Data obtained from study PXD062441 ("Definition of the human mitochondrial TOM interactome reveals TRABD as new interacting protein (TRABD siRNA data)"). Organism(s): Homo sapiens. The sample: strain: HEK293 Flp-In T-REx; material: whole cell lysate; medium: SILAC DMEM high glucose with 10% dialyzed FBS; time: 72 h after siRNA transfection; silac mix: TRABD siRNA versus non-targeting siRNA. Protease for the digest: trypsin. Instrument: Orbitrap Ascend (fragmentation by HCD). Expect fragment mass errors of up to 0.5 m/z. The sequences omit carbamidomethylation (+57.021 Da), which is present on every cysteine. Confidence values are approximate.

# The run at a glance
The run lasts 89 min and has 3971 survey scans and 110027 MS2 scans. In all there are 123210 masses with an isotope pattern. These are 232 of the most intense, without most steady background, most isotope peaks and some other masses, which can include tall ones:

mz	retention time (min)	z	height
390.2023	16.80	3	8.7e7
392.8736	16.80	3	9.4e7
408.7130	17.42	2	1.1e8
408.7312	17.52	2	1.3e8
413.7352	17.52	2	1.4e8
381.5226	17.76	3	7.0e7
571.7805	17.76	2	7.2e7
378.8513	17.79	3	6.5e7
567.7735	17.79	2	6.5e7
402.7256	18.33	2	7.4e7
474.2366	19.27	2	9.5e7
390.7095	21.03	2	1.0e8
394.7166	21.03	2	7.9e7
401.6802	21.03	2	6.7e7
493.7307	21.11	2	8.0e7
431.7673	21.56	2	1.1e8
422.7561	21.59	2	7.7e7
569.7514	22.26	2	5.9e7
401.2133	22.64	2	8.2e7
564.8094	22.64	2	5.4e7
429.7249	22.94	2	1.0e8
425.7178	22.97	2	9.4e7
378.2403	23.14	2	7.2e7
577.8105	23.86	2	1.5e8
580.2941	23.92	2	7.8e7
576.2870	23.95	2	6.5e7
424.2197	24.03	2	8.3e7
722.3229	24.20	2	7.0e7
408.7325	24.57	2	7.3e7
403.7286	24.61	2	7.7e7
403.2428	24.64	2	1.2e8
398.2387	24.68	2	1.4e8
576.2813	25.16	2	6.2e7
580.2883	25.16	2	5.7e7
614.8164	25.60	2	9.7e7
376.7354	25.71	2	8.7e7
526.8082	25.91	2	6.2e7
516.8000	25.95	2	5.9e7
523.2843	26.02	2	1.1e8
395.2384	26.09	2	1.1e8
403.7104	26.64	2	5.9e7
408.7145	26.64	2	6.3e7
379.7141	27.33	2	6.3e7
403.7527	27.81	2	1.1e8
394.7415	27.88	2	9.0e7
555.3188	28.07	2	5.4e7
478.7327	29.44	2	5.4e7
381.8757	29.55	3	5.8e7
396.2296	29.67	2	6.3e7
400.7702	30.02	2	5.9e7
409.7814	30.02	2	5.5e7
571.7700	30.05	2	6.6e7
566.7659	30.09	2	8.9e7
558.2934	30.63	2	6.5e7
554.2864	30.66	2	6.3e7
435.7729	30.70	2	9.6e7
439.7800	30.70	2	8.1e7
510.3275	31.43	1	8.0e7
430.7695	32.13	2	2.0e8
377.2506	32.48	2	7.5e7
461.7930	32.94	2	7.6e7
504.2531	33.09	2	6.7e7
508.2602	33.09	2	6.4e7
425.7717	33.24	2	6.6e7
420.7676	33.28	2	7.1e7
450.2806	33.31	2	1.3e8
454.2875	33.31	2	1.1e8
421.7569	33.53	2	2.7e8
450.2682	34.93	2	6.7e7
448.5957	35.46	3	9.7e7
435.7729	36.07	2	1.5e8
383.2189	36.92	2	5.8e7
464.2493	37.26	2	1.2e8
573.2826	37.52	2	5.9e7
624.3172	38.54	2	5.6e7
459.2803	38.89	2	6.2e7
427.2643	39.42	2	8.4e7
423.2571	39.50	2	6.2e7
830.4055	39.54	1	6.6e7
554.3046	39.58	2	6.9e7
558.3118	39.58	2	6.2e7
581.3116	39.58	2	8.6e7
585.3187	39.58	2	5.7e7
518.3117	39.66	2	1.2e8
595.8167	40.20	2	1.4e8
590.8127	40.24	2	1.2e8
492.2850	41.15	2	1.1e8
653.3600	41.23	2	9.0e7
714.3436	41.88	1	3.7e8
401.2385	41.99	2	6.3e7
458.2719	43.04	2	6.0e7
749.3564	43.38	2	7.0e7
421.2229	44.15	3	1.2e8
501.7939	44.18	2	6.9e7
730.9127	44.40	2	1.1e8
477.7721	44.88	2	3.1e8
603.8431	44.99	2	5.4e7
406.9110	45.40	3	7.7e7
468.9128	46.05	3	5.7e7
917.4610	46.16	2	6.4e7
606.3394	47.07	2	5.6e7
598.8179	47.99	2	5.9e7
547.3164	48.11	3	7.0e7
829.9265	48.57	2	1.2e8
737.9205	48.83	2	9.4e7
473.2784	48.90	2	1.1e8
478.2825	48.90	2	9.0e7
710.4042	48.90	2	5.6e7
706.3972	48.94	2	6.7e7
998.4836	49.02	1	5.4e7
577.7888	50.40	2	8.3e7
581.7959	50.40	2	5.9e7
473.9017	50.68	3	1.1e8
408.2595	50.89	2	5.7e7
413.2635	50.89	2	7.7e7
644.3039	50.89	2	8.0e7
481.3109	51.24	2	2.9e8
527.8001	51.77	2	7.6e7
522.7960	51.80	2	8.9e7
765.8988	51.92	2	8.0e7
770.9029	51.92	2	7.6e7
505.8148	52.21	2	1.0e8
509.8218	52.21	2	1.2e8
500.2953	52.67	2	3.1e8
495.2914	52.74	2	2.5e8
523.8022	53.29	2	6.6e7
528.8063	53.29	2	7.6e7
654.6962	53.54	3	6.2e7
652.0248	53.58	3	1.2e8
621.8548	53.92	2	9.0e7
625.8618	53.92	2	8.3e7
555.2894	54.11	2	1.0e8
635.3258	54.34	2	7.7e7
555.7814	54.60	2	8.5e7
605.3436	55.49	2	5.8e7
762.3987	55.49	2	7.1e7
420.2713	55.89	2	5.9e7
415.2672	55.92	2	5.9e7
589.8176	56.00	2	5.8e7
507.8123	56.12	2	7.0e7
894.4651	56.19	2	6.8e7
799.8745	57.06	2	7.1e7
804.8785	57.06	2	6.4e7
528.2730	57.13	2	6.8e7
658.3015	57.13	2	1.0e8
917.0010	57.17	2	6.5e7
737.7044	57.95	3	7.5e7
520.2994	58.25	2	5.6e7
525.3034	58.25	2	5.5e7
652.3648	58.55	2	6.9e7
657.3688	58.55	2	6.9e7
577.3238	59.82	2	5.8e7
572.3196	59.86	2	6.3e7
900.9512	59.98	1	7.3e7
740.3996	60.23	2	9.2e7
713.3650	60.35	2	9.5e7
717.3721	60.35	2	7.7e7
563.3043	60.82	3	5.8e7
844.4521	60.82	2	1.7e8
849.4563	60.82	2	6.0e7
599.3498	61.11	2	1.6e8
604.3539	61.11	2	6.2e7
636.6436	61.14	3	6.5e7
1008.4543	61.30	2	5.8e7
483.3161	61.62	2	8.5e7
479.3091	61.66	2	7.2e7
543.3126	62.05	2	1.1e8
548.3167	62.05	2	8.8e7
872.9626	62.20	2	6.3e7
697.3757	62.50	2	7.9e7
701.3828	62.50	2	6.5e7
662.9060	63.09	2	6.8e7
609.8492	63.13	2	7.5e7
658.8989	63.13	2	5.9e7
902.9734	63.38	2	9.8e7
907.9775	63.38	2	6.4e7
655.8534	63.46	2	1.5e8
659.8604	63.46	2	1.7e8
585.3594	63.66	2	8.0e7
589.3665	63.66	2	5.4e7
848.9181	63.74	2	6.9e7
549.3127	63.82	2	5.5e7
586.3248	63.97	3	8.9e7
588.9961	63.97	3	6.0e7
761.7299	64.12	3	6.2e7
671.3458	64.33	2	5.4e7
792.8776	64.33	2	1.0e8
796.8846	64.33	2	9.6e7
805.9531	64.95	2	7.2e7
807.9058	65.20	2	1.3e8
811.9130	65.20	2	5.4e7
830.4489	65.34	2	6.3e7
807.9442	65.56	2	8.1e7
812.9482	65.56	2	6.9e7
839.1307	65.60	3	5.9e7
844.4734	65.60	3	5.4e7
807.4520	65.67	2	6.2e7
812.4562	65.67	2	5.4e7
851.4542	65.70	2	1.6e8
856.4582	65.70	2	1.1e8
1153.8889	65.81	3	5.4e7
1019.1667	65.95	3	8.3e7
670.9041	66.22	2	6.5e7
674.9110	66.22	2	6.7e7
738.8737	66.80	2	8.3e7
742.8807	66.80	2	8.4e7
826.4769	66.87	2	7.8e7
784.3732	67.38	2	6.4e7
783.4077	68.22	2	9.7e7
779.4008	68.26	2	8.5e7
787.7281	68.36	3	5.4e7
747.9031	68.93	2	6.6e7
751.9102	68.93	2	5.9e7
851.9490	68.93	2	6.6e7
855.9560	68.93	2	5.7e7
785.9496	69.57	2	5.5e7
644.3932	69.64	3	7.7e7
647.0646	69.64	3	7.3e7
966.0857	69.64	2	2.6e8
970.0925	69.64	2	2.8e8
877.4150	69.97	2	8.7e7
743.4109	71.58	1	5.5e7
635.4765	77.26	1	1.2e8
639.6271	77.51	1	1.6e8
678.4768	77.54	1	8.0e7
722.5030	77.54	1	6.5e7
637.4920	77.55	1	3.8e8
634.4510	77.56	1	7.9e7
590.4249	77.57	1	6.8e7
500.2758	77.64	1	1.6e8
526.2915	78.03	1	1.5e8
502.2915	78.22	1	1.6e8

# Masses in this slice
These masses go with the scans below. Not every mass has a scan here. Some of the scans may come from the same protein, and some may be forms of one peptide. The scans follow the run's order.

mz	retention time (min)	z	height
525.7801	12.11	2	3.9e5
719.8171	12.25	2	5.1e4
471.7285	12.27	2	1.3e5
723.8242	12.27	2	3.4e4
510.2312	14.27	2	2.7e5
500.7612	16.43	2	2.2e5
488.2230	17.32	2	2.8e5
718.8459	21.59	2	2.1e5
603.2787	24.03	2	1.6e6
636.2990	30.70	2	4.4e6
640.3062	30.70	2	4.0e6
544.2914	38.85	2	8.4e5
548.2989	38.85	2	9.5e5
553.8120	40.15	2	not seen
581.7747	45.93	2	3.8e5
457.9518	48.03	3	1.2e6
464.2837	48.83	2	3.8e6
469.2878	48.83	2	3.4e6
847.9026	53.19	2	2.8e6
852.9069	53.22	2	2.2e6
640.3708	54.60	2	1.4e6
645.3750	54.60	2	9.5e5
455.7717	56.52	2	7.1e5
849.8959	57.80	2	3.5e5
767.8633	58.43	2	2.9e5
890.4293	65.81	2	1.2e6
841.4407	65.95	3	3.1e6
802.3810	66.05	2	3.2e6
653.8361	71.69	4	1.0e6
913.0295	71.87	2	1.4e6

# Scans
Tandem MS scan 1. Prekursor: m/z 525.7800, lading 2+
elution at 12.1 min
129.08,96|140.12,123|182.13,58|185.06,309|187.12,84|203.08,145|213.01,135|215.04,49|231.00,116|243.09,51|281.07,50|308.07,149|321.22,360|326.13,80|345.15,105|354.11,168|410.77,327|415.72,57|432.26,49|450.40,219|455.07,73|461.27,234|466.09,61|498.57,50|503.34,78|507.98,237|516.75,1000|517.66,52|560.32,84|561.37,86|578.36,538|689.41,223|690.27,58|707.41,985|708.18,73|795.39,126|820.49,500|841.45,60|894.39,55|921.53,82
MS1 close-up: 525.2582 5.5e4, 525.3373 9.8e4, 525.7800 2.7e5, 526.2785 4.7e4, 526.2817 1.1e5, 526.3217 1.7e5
Assignment: ETIEQEK[Label:13C(6)15N(2)]R[Label:13C(6)15N(4)] (0.99)
From: Thymosin beta-10 (TMSB10, P63313)
Marked peaks:
185.06,y1
321.22,y2
450.40,y3
578.36,y4
707.41,y5
354.11,y5++
820.49,y6
410.77,y6++
921.53,y7
461.27,y7++
231.00,b2
432.26,y3-H2O
560.32,y4-H2O
561.37,y4-NH3
689.41,y5-H2O
213.01,b2-H2O
326.13,b3-H2O
203.08,a2
516.75,precursor-H2O++
690.27,y5-H2O iso1

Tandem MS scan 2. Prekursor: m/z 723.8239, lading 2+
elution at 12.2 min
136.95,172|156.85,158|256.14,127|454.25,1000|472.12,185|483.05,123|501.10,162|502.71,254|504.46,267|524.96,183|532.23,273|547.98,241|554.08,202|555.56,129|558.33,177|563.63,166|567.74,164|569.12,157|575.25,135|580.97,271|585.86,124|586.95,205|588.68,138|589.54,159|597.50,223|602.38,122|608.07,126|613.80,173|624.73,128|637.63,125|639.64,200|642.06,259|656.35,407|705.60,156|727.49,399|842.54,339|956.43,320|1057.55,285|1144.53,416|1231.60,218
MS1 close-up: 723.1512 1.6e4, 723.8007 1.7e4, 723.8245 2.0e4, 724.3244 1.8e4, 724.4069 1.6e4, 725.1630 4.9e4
Assignment: GASSSTNDASDPTTK[Label:13C(6)15N(2)] (0.99)
From: Carboxypeptidase D (CPD, O75976)
Marked peaks:
256.14,y2
454.25,y4
656.35,y6
727.49,y7
842.54,y8
956.43,y9
1057.55,y10
1144.53,y11
1231.60,y12

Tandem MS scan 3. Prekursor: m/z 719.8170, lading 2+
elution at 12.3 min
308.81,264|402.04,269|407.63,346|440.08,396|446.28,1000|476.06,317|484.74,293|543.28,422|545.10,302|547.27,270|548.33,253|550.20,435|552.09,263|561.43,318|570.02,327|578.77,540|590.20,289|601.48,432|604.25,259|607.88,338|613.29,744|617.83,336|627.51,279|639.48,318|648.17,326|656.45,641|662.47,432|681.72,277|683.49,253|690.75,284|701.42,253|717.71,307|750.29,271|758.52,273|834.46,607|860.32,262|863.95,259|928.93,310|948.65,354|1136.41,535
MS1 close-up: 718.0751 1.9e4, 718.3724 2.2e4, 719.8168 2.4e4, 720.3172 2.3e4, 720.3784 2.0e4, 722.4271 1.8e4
Compared with scan 2, this peptide measures about 8.01 Da lighter. Shifted by that mass: that scan's y4 to 446.28, y6 to 648.17, y8 to 834.46, y9 to 948.65, y11 to 1136.41.
Assignment: GASSSTNDASDPTTK (0.90)
From: Carboxypeptidase D (CPD, O75976)
Marked peaks:
446.28,y4
561.43,y5
648.17,y6
834.46,y8
948.65,y9
1136.41,y11
701.42,y7-H2O
860.32,b10-H2O

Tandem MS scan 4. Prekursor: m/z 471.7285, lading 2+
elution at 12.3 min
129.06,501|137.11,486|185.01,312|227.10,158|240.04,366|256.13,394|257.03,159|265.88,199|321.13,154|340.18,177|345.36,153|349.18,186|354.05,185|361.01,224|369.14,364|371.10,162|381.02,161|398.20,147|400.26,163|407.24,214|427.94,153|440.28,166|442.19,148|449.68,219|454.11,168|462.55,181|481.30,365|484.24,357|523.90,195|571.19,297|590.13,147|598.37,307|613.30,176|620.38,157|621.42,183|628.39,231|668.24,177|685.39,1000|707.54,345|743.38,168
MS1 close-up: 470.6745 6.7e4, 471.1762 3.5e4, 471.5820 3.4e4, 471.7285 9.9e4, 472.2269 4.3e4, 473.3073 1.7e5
Assignment: EQSNDIAR[Label:13C(6)15N(4)] (0.99)
From: Chromobox protein homolog 5 (CBX5, P45973)
Marked peaks:
185.01,y1
256.13,y2
369.14,y3
484.24,y4
598.37,y5
685.39,y6
407.24,y7++
345.36,b3
668.24,y6-NH3
240.04,b2-H2O
442.19,b4-NH3
462.55,precursor-H2O++

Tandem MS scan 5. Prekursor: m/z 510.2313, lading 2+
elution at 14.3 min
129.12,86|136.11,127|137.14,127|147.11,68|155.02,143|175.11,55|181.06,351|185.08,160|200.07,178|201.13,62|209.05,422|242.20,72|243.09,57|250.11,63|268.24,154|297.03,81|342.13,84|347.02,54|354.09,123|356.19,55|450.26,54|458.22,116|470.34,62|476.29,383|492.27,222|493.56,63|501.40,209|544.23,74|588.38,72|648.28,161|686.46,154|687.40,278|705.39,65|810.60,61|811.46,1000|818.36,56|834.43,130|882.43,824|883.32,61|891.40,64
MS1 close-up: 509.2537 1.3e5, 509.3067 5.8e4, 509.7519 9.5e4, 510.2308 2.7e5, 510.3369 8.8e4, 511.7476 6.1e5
Assignment: HAYGDQYR[Label:13C(6)15N(4)] (0.99)
From: Isocitrate dehydrogenase [NADP] cytoplasmic (IDH1, O75874)
Marked peaks:
185.08,y1
476.29,y3
648.28,y5
811.46,y6
882.43,y7
209.05,b2
544.23,b5
458.22,y3-H2O
354.09,b3-H2O
818.36,b7-NH3
181.06,a2
501.40,precursor-H2O++
136.11,Y immonium
883.32,y7 iso1

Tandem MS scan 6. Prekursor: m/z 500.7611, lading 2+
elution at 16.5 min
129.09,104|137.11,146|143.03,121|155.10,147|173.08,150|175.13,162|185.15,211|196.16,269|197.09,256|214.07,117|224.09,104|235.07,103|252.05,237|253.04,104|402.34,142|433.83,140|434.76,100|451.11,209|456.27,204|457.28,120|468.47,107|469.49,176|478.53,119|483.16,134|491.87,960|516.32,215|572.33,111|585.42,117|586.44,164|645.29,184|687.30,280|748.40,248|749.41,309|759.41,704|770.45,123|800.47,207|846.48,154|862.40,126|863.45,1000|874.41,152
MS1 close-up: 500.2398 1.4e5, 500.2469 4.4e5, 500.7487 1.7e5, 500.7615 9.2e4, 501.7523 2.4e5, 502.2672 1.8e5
Assignment: QLNENQVR (0.99)
From: Serine/threonine-protein phosphatase 2A catalytic subunit beta isoform (PPP2CB, P62714)
Marked peaks:
175.13,y1
402.34,y3
516.32,y4
645.29,y5
759.41,y6
224.09,b2-H2O
491.87,precursor-H2O++

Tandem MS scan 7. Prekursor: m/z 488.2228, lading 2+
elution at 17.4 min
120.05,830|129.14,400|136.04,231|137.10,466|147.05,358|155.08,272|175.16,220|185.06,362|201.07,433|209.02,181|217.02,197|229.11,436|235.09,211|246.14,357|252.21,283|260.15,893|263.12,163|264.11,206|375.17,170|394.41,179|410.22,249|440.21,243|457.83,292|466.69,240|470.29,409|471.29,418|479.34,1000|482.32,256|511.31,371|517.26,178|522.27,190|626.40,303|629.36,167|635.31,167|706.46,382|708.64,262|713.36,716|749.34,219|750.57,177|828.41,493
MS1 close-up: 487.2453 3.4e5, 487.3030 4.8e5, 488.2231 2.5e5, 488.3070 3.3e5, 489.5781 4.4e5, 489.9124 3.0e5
Assignment: FDSDAASPR[Label:13C(6)15N(4)] (0.99)
From: HLA class I histocompatibility antigen, B alpha chain (HLA-B, P01889) (or a close relative)
Marked peaks:
185.06,y1
440.21,y4
511.31,y5
626.40,y6
713.36,y7
828.41,y8
263.12,b2
264.11,y2-H2O
235.09,a2
479.34,precursor-H2O++

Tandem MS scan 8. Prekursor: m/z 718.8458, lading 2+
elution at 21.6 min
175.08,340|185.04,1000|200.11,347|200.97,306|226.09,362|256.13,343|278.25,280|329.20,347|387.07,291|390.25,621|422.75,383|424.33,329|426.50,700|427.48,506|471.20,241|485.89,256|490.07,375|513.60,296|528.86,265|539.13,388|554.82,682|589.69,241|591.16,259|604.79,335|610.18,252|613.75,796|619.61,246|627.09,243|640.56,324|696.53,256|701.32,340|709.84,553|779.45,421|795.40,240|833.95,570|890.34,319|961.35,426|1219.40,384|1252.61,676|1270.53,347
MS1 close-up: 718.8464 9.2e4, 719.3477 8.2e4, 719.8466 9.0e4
Assignment: AQEEAER[Label:13C(6)15N(4)]LEADR[Label:13C(6)15N(4)] (0.99)
From: Ezrin (EZR, P15311)
Marked peaks:
185.04,y1
779.45,y6
390.25,y6++
554.82,y9++
619.61,y10++
200.11,b2
329.20,b3
1252.61,b11
627.09,b11++
709.84,precursor-H2O++

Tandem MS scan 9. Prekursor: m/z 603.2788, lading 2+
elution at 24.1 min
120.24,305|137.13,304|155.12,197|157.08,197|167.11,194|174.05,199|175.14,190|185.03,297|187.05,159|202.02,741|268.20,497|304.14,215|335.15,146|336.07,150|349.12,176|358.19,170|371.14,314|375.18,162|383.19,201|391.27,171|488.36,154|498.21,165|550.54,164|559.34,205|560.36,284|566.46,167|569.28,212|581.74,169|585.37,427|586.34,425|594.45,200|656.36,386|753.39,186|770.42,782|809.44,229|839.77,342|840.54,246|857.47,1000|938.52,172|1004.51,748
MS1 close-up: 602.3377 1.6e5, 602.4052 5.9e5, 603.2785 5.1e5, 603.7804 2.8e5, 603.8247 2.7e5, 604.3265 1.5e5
Assignment: SNFSNSADDIK[Label:13C(6)15N(2)] (0.99)
From: Chromobox protein homolog 5 (CBX5, P45973)
Marked peaks:
155.12,y1
268.20,y2
383.19,y3
498.21,y4
569.28,y5
656.36,y6
770.42,y7
857.47,y8
1004.51,y9
202.02,b2
349.12,b3
137.13,y1-H2O
753.39,y7-NH3
185.03,b2-NH3
174.05,a2
594.45,precursor-H2O++
120.24,F immonium

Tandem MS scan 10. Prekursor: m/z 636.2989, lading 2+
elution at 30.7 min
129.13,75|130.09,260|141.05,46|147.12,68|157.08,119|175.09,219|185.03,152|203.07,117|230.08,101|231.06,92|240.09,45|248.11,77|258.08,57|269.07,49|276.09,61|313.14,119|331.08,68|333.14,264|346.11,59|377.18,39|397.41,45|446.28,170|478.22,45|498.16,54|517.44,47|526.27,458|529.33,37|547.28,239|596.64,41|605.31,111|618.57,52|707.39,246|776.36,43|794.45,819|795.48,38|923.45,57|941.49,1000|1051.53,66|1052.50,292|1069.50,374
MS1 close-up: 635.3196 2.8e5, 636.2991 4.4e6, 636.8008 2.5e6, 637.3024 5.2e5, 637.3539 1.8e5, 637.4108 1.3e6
Assignment: TTQFSCTLGEK (0.99)
From: Fatty acid-binding protein 5 (FABP5, Q01469)
Marked peaks:
147.12,y1
276.09,y2
333.14,y3
446.28,y4
547.28,y5
707.39,y6
794.45,y7
941.49,y8
1069.50,y9
203.07,b2
331.08,b3
478.22,b4
129.13,y1-H2O
130.09,y1-NH3
258.08,y2-H2O
529.33,y5-H2O
776.36,y7-H2O
923.45,y8-H2O
1051.53,y9-H2O
1052.50,y9-NH3
526.27,y9-H2O++
185.03,b2-H2O
313.14,b3-H2O
175.09,a2
795.48,y7 iso1

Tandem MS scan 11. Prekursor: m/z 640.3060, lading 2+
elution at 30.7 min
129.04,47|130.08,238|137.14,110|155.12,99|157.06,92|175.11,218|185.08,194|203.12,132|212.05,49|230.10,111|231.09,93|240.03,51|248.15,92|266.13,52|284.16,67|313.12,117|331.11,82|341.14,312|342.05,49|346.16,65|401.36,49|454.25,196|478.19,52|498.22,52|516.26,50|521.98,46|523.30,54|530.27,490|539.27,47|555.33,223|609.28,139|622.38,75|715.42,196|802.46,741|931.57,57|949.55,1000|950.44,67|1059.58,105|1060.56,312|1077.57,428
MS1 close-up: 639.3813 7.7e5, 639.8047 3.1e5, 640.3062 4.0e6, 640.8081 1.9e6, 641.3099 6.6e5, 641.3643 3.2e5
Compared with scan 10, this peptide measures about 8.01 Da heavier. The peaks in common include that scan's b2, b3 and b4. Shifted by that mass: that scan's y1 to 155.12, y2 to 284.16, y3 to 341.14, y4 to 454.25, y5 to 555.33.
Assignment: TTQFSCTLGEK[Label:13C(6)15N(2)] (0.99)
From: Fatty acid-binding protein 5 (FABP5, Q01469)
Marked peaks:
155.12,y1
284.16,y2
341.14,y3
454.25,y4
555.33,y5
715.42,y6
802.46,y7
949.55,y8
1077.57,y9
539.27,y9++
203.12,b2
331.11,b3
478.19,b4
137.14,y1-H2O
266.13,y2-H2O
931.57,y8-H2O
1059.58,y9-H2O
530.27,y9-H2O++
185.08,b2-H2O
313.12,b3-H2O
175.11,a2
950.44,y8 iso1

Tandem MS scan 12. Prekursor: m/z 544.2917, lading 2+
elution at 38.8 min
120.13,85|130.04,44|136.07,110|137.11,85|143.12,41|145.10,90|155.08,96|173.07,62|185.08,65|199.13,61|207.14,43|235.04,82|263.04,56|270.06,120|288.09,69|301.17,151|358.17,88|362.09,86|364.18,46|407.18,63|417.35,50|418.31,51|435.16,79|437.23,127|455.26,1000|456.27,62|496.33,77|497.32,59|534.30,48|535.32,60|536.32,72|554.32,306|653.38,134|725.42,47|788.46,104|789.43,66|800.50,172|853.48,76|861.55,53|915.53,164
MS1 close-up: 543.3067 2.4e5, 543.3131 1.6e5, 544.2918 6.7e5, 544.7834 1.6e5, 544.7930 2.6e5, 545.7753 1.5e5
Assignment: ATDFVVPGPGK (0.99)
From: Isocitrate dehydrogenase [NADP] cytoplasmic (IDH1, O75874)
Marked peaks:
301.17,y3
358.17,y4
455.26,y5
554.32,y6
653.38,y7
800.50,y8
915.53,y9
173.07,b2
288.09,b3
435.16,b4
534.30,b5
130.04,y1-NH3
437.23,y5-H2O
536.32,y6-H2O
155.08,b2-H2O
270.06,b3-H2O
145.10,a2
407.18,a4
535.32,precursor-H2O++
120.13,F immonium
456.27,y5 iso1

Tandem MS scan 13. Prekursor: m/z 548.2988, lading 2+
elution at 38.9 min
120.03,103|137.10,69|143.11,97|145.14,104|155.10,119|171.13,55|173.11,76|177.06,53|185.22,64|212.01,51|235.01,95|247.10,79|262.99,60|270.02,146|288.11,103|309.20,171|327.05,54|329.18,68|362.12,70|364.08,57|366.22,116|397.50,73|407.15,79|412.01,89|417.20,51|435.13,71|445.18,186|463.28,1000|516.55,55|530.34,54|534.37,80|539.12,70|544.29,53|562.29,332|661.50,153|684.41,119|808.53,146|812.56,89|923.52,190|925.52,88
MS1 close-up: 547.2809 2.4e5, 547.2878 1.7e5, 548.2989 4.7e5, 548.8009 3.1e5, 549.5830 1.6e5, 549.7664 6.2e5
Compared with scan 12, this peptide measures about 8.01 Da heavier. Shared peaks include scan 12's b2, b3, b4 and b5. Moved by the same mass: scan 12's y3 to 309.20, y4 to 366.22, y5 to 463.28, y6 to 562.29, y7 to 661.50.
Assignment: ATDFVVPGPGK[Label:13C(6)15N(2)] (0.99)
From: Isocitrate dehydrogenase [NADP] cytoplasmic (IDH1, O75874)
Marked peaks:
212.01,y2
309.20,y3
366.22,y4
463.28,y5
562.29,y6
661.50,y7
808.53,y8
923.52,y9
173.11,b2
288.11,b3
435.13,b4
534.37,b5
137.10,y1-H2O
544.29,y6-H2O
270.02,b3-H2O
417.20,b4-H2O
145.14,a2
407.15,a4
155.10,y1 or b2-H2O
120.03,F immonium

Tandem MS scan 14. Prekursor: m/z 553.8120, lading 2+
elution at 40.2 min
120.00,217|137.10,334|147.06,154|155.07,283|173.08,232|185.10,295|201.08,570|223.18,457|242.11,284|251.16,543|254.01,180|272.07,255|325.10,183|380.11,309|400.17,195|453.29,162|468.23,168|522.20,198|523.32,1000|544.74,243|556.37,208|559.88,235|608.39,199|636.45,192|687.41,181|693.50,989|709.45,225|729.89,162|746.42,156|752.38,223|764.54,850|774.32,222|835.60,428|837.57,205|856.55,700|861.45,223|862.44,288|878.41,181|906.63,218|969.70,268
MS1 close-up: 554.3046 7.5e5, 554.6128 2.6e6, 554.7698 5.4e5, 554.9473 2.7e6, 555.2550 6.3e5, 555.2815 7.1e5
Assignment: EAAAAGLPGLAR[Label:13C(6)15N(4)] (0.99)
From: Carboxypeptidase D (CPD, O75976)
Marked peaks:
185.10,y1
523.32,y5
636.45,y6
693.50,y7
764.54,y8
835.60,y9
906.63,y10
201.08,b2
272.07,b3
325.10,b4-H2O
453.29,b6-H2O
173.08,a2
556.37,a7
544.74,precursor-H2O++

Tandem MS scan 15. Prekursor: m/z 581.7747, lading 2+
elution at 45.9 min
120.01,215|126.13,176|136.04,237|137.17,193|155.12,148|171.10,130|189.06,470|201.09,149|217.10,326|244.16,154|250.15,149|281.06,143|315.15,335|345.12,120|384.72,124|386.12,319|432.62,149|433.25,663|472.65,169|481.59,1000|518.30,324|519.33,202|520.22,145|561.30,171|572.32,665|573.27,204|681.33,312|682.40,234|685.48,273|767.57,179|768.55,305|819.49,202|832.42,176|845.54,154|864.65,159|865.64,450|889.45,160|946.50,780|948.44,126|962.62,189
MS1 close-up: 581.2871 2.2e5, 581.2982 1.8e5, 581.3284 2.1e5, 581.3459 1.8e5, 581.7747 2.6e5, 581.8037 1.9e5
Assignment: SEGGFIWACK[Label:13C(6)15N(2)] (0.99)
From: Isocitrate dehydrogenase [NADP] cytoplasmic (IDH1, O75874)
Marked peaks:
155.12,y1
315.15,y2
386.12,y3
572.32,y4
685.48,y5
832.42,y6
889.45,y7
946.50,y8
217.10,b2
189.06,a2
120.01,F immonium

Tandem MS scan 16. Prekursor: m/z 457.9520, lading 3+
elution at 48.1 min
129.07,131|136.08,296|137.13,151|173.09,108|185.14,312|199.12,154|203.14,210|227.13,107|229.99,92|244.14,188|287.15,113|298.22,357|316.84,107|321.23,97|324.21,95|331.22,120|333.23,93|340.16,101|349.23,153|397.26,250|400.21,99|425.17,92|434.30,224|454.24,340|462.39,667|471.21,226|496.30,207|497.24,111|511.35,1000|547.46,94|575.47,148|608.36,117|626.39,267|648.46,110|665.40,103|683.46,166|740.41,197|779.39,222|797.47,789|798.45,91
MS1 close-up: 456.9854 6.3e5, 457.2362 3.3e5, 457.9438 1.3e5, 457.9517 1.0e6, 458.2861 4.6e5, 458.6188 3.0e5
Assignment: K[Label:13C(6)15N(2)]VLIIGGGDGGVLR[Label:13C(6)15N(4)] (0.99)
From: Spermidine synthase (SRM, P19623)
Marked peaks:
185.14,y1
298.22,y2
397.26,y3
199.12,y3++
454.24,y4
511.35,y5
626.39,y6
683.46,y7
740.41,y8
797.47,y9
349.23,b3
462.39,b4
575.47,b5
316.84,b6++
608.36,y6-H2O
665.40,y7-H2O
779.39,y9-H2O
321.23,a3
547.46,a5
798.45,y9 iso1

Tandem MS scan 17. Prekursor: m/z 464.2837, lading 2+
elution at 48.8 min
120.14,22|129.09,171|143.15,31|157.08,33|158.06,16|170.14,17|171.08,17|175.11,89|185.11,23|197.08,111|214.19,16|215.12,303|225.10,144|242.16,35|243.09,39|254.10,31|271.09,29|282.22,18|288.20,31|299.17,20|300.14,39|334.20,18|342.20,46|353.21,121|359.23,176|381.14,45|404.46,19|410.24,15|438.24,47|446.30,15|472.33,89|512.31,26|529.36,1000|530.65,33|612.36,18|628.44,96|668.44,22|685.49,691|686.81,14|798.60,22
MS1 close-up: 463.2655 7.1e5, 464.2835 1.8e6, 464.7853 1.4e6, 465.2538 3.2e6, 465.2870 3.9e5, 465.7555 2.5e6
Assignment: ELGVGIALR (0.99)
From: Fatty acid-binding protein 5 (FABP5, Q01469)
Marked peaks:
175.11,y1
288.20,y2
359.23,y3
472.33,y4
529.36,y5
628.44,y6
685.49,y7
798.60,y8
243.09,b2
300.14,b3
157.08,y1-H2O
271.09,y2-NH3
342.20,y3-NH3
512.31,y5-NH3
668.44,y7-NH3
225.10,b2-H2O
381.14,b4-H2O
438.24,b5-H2O
215.12,a2

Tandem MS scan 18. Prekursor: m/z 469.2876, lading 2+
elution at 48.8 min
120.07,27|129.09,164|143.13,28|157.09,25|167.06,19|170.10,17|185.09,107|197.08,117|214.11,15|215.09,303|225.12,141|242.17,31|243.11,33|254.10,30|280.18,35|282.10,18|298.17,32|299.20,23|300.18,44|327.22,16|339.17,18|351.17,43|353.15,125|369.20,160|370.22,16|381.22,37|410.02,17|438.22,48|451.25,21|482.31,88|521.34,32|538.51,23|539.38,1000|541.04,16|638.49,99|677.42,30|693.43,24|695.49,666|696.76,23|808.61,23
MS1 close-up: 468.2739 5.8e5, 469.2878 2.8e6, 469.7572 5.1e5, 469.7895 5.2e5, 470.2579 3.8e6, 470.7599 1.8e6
Relative to scan 17, the neutral mass is about 10.01 Da heavier. Recurring here: scan 17's b2 and b3. Moved by the same mass: scan 17's y1 to 185.09, y2 to 298.17, y3 to 369.20, y4 to 482.31, y5 to 539.38.
Assignment: ELGVGIALR[Label:13C(6)15N(4)] (0.99)
From: Fatty acid-binding protein 5 (FABP5, Q01469)
Marked peaks:
185.09,y1
298.17,y2
369.20,y3
482.31,y4
539.38,y5
638.49,y6
695.49,y7
808.61,y8
243.11,b2
300.18,b3
167.06,y1-H2O
280.18,y2-H2O
351.17,y3-H2O
521.34,y5-H2O
677.42,y7-H2O
225.12,b2-H2O
282.10,b3-H2O
381.22,b4-H2O
438.22,b5-H2O
215.09,a2
370.22,y3 iso1

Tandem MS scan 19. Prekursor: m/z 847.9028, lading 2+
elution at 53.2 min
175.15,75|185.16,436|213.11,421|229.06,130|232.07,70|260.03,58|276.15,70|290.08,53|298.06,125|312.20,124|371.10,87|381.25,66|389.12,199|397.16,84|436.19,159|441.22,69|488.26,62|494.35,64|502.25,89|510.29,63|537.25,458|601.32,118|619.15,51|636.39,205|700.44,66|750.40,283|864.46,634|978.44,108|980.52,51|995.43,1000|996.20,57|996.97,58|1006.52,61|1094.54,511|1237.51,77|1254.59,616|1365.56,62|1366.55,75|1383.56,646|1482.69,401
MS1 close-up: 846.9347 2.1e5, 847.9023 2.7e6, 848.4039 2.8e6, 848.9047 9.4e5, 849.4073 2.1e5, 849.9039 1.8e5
Assignment: LVVECVMNNVTCTR (0.99)
From: Fatty acid-binding protein 5 (FABP5, Q01469)
Marked peaks:
175.15,y1
276.15,y2
436.19,y3
537.25,y4
636.39,y5
750.40,y6
864.46,y7
995.43,y8
1094.54,y9
1254.59,y10
1383.56,y11
1482.69,y12
213.11,b2
312.20,b3
441.22,b4
601.32,b5
700.44,b6
978.44,y8-NH3
1237.51,y10-NH3
1365.56,y11-H2O
1366.55,y11-NH3
185.16,a2

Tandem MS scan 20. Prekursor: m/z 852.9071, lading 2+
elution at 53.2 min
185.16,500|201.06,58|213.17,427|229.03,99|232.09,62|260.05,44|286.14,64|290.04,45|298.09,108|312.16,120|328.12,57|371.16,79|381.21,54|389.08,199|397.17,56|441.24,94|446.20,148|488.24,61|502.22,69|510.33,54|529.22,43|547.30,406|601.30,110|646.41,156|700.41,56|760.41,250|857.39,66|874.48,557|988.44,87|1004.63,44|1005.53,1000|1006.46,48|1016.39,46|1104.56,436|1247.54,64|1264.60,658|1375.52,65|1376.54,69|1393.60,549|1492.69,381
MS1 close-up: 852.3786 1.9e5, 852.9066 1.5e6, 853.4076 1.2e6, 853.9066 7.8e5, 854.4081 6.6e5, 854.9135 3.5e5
Compared with scan 19, the neutral mass is about 10.01 Da heavier. Shared peaks include scan 19's b2, b3, b4, b5 and b6. Shifted by that mass: that scan's y2 to 286.14, y3 to 446.20, y4 to 547.30, y5 to 646.41, y6 to 760.41.
Assignment: LVVECVMNNVTCTR[Label:13C(6)15N(4)] (0.99)
From: Fatty acid-binding protein 5 (FABP5, Q01469)
Marked peaks:
286.14,y2
446.20,y3
547.30,y4
646.41,y5
760.41,y6
874.48,y7
1005.53,y8
1104.56,y9
1264.60,y10
1393.60,y11
1492.69,y12
213.17,b2
312.16,b3
441.24,b4
601.30,b5
700.41,b6
529.22,y4-H2O
857.39,y7-NH3
988.44,y8-NH3
1247.54,y10-NH3
1375.52,y11-H2O
1376.54,y11-NH3
185.16,y1 or a2
1006.46,y8 iso1

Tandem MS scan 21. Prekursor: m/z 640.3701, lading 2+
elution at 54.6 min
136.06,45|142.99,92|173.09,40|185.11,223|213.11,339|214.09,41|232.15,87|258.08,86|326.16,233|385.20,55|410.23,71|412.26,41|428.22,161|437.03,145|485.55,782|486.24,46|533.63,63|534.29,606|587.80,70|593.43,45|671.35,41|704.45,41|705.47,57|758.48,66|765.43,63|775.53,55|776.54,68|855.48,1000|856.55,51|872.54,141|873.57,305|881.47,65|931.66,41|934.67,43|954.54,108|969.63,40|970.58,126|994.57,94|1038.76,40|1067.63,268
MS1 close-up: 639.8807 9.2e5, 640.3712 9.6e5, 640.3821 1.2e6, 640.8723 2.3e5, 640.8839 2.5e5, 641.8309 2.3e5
Assignment: IVIVPSLNPDGR (0.99)
From: Carboxypeptidase D (CPD, O75976)
Marked peaks:
232.15,y2
671.35,y6
758.48,y7
855.48,y8
428.22,y8++
954.54,y9
1067.63,y10
534.29,y10++
213.11,b2
326.16,b3
704.45,b7-H2O
705.47,b7-NH3
185.11,a2
856.55,y8 iso1

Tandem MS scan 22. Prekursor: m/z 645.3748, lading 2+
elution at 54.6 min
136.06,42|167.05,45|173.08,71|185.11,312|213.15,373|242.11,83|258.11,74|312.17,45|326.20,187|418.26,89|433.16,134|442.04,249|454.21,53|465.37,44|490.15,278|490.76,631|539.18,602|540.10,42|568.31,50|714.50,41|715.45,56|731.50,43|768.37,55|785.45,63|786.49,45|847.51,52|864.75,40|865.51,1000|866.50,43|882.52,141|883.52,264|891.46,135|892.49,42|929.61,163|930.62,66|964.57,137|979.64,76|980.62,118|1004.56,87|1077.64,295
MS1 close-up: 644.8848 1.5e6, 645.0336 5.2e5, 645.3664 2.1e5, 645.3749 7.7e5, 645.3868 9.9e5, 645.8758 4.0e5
Relative to scan 21, the neutral mass is about 10.01 Da heavier. The peaks in common include scan 21's b2 and b3. Moved by the same mass, divided by the ion's charge: scan 21's y2 to 242.11, y7 to 768.37, y8 to 865.51, y8++ to 433.16, y9 to 964.57.
Assignment: IVIVPSLNPDGR[Label:13C(6)15N(4)] (0.99)
From: Carboxypeptidase D (CPD, O75976)
Marked peaks:
242.11,y2
454.21,y4
568.31,y5
768.37,y7
865.51,y8
433.16,y8++
964.57,y9
1077.64,y10
539.18,y10++
213.15,b2
326.20,b3
167.05,y1-H2O
847.51,y8-H2O
185.11,y1 or a2
866.50,y8 iso1

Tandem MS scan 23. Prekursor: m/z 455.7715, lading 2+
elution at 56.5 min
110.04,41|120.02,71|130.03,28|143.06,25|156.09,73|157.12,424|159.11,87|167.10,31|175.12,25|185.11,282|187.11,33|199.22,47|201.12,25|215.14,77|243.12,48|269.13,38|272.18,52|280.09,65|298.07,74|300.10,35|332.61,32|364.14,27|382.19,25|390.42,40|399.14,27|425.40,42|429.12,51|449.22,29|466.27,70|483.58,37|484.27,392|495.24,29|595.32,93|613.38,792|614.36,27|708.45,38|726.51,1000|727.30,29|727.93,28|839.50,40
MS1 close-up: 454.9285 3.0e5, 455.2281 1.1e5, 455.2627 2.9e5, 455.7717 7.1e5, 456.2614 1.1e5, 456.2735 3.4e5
Assignment: ALIEWIR[Label:13C(6)15N(4)] (0.99)
From: Carboxypeptidase D (CPD, O75976)
Marked peaks:
484.27,y3
613.38,y4
839.50,y6
466.27,y3-H2O
157.12,a2
185.11,y1 or b2
595.32,b5-H2O or y4-H2O
726.51,y5 or b6
159.11,W immonium
614.36,y4 iso1

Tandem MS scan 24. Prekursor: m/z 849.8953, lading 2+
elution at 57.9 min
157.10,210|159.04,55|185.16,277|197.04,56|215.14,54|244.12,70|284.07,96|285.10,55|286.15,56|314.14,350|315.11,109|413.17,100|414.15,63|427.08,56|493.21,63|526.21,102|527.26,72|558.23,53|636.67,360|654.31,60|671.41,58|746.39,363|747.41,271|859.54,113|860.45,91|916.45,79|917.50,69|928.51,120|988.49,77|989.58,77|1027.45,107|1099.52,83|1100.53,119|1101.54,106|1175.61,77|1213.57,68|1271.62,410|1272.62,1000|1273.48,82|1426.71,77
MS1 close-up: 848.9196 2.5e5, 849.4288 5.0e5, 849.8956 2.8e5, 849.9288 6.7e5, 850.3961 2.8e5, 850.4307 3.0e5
Assignment: ELDQWVEQLNECK[Label:13C(6)15N(2)] (0.85)
From: Serine/threonine-protein phosphatase 2A catalytic subunit beta isoform (PPP2CB, P62714)
Marked peaks:
558.23,y4
928.51,y7
1027.45,y8
1213.57,y9
427.08,y3-NH3
215.14,a2
159.04,W immonium

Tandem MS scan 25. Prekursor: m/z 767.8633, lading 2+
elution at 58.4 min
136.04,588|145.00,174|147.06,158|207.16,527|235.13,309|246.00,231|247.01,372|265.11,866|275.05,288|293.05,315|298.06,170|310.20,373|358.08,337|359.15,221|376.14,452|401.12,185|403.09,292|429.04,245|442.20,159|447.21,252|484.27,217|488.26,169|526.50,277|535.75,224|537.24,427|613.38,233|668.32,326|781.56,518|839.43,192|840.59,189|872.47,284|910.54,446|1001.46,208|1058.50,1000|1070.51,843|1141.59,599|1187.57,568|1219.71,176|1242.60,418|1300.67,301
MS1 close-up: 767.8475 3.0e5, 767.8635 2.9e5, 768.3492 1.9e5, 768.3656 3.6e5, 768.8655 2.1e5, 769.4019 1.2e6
Assignment: AYLEGECVEWLR[Label:13C(6)15N(4)] (0.99)
From: HLA class I histocompatibility antigen, B alpha chain (HLA-B, P01889)
Marked peaks:
298.06,y2
484.27,y3
613.38,y4
872.47,y6
1001.46,y7
1058.50,y8
1187.57,y9
1300.67,y10
235.13,b2
207.16,a2
136.04,Y immonium

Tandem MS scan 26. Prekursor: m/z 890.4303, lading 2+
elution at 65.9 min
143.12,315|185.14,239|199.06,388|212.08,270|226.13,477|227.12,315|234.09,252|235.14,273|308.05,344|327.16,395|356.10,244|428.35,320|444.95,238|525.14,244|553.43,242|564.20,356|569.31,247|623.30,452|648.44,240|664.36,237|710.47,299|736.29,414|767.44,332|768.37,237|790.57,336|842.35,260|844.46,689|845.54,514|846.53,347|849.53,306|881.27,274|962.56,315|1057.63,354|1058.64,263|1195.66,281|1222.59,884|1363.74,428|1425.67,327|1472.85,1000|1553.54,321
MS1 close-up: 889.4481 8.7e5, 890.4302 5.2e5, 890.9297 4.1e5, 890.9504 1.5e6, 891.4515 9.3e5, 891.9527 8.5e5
Assignment: IIGATDSCGDLMFLMK[Label:13C(6)15N(2)] (0.45)
From: Chromobox protein homolog 5 (CBX5, P45973), if the peptide is right
Marked peaks:
790.57,y6
962.56,y8
1425.67,y12
1553.54,y14
553.43,b6-H2O
199.06,a2
428.35,a5
881.27,precursor-H2O++

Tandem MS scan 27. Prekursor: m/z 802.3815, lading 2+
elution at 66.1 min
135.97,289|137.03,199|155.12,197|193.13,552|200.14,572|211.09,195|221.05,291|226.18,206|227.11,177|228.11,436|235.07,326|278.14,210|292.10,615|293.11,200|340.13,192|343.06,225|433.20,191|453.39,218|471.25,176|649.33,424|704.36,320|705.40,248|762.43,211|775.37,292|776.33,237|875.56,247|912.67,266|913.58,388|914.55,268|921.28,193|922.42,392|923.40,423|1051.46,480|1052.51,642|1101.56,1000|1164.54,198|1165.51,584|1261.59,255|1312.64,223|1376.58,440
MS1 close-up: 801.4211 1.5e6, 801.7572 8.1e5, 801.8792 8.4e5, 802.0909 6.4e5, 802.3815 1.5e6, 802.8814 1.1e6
Assignment: NLDCPELISEFMK[Label:13C(6)15N(2)] (0.99)
From: Chromobox protein homolog 5 (CBX5, P45973)
Marked peaks:
155.12,y1
433.20,y3
649.33,y5
762.43,y6
875.56,y7
1101.56,y9
1261.59,y10
1376.58,y11
228.11,b2
343.06,b3
211.09,b2-NH3
200.14,a2

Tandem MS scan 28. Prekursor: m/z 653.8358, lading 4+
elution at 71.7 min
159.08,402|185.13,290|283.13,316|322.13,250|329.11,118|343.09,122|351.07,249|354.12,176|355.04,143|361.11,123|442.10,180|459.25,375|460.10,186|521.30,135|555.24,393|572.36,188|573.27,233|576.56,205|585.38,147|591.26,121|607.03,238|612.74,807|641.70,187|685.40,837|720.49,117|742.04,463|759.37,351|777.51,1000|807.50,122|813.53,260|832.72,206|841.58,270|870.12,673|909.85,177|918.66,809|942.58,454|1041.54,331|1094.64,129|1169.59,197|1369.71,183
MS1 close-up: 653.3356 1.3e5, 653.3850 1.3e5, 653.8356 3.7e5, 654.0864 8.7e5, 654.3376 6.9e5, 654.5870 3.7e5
Assignment: ETCSLWPGQALSLQVEQLLHHR[Label:13C(6)15N(4)] (0.99)
From: Spermidine synthase (SRM, P19623)
Marked peaks:
185.13,y1
322.13,y2
459.25,y3
572.36,y4
685.40,y5
813.53,y6
942.58,y7
1041.54,y8
521.30,y8++
1169.59,y9
585.38,y9++
1369.71,y11
742.04,y12++
841.58,y14++
870.12,y15++
918.66,y16++
612.74,y16+++
591.26,b5
832.72,y14-H2O++
573.27,b5-H2O
759.37,b6-H2O
777.51,y13++ or b14-H2O++
159.08,W immonium

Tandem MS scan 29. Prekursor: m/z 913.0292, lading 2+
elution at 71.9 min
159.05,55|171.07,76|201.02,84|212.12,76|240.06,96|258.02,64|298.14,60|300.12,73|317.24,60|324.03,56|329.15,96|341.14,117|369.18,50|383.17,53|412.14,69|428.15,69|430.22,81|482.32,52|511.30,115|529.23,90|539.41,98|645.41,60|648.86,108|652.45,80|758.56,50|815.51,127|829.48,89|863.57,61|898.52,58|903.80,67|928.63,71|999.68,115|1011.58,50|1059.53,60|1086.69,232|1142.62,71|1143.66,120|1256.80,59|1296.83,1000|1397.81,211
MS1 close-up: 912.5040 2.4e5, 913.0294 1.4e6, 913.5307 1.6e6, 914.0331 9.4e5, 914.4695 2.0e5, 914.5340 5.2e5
Assignment: VAEQTPLSALYLASLIK[Label:13C(6)15N(2)] (0.99)
From: Aldehyde dehydrogenase X, mitochondrial (ALDH1B1, P30837)
Marked peaks:
539.41,y5
652.45,y6
815.51,y7
928.63,y8
999.68,y9
1086.69,y10
1296.83,y12
648.86,y12++
1397.81,y13
863.57,y16++
171.07,b2
300.12,b3
428.15,b4
529.23,b5
511.30,b5-H2O

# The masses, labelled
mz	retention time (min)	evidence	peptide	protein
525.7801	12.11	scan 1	ETIEQEK[Label:13C(6)15N(2)]R[Label:13C(6)15N(4)]	TMSB10
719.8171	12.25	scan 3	GASSSTNDASDPTTK	CPD
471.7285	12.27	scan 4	EQSNDIAR[Label:13C(6)15N(4)]	CBX5
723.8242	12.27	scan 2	GASSSTNDASDPTTK[Label:13C(6)15N(2)]	CPD
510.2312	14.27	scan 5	HAYGDQYR[Label:13C(6)15N(4)]	IDH1
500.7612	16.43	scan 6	QLNENQVR	PPP2CB
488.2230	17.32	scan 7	FDSDAASPR[Label:13C(6)15N(4)]	HLA-B (or a close relative)
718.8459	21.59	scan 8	AQEEAER[Label:13C(6)15N(4)]LEADR[Label:13C(6)15N(4)]	EZR
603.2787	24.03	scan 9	SNFSNSADDIK[Label:13C(6)15N(2)]	CBX5
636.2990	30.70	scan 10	TTQFSCTLGEK	FABP5
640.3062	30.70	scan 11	TTQFSCTLGEK[Label:13C(6)15N(2)]	FABP5
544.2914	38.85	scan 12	ATDFVVPGPGK	IDH1
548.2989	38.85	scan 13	ATDFVVPGPGK[Label:13C(6)15N(2)]	IDH1
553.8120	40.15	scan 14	EAAAAGLPGLAR[Label:13C(6)15N(4)]	CPD
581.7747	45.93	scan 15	SEGGFIWACK[Label:13C(6)15N(2)]	IDH1
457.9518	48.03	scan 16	K[Label:13C(6)15N(2)]VLIIGGGDGGVLR[Label:13C(6)15N(4)]	SRM
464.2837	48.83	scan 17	ELGVGIALR	FABP5
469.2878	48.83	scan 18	ELGVGIALR[Label:13C(6)15N(4)]	FABP5
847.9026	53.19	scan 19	LVVECVMNNVTCTR	FABP5
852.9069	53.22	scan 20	LVVECVMNNVTCTR[Label:13C(6)15N(4)]	FABP5
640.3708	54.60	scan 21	IVIVPSLNPDGR	CPD
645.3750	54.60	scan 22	IVIVPSLNPDGR[Label:13C(6)15N(4)]	CPD
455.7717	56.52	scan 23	ALIEWIR[Label:13C(6)15N(4)]	CPD
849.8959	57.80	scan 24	ELDQWVEQLNECK[Label:13C(6)15N(2)]	PPP2CB
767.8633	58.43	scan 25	AYLEGECVEWLR[Label:13C(6)15N(4)]	HLA-B
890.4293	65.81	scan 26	IIGATDSCGDLMFLMK[Label:13C(6)15N(2)] (only a guess)	CBX5, if the peptide is right
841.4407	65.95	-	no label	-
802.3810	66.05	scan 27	NLDCPELISEFMK[Label:13C(6)15N(2)]	CBX5
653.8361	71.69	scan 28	ETCSLWPGQALSLQVEQLLHHR[Label:13C(6)15N(4)]	SRM
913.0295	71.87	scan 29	VAEQTPLSALYLASLIK[Label:13C(6)15N(2)]	ALDH1B1

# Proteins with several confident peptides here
- Scans 2, 3, 14, 21, 22 and 23: 4 peptides of Carboxypeptidase D (CPD, O75976). These scans cover residues 70-81, 240-246, 886-900 and 1030-1041 of its 1380 residues.
- Scans 4, 9 and 27: 3 peptides of Chromobox protein homolog 5 (CBX5, P45973). These scans cover residues 56-68, 92-102 and 108-115 of its 191 residues. Scan 26 may belong here too.
- Scans 5, 12, 13 and 15: 3 peptides of Isocitrate dehydrogenase [NADP] cytoplasmic (IDH1, O75874). These scans cover residues 133-151 and 261-270 of its 414 residues.
- Scans 6 and 24: 2 peptides of Serine/threonine-protein phosphatase 2A catalytic subunit beta isoform (PPP2CB, P62714). These scans cover residues 9-29 of its 309 residues.
- Scans 7 and 25: 2 peptides of HLA class I histocompatibility antigen, B alpha chain (HLA-B, P01889). These scans cover residues 60-68 and 182-193 of its 362 residues. 1 of the peptides could also come from a close relative.
- Scans 10, 11, 17, 18, 19 and 20: 3 peptides of Fatty acid-binding protein 5 (FABP5, Q01469). These scans cover residues 25-33, 62-72 and 116-129 of its 135 residues.
- Scans 16 and 28: 2 peptides of Spermidine synthase (SRM, P19623). These scans cover residues 23-44 and 96-109 of its 302 residues.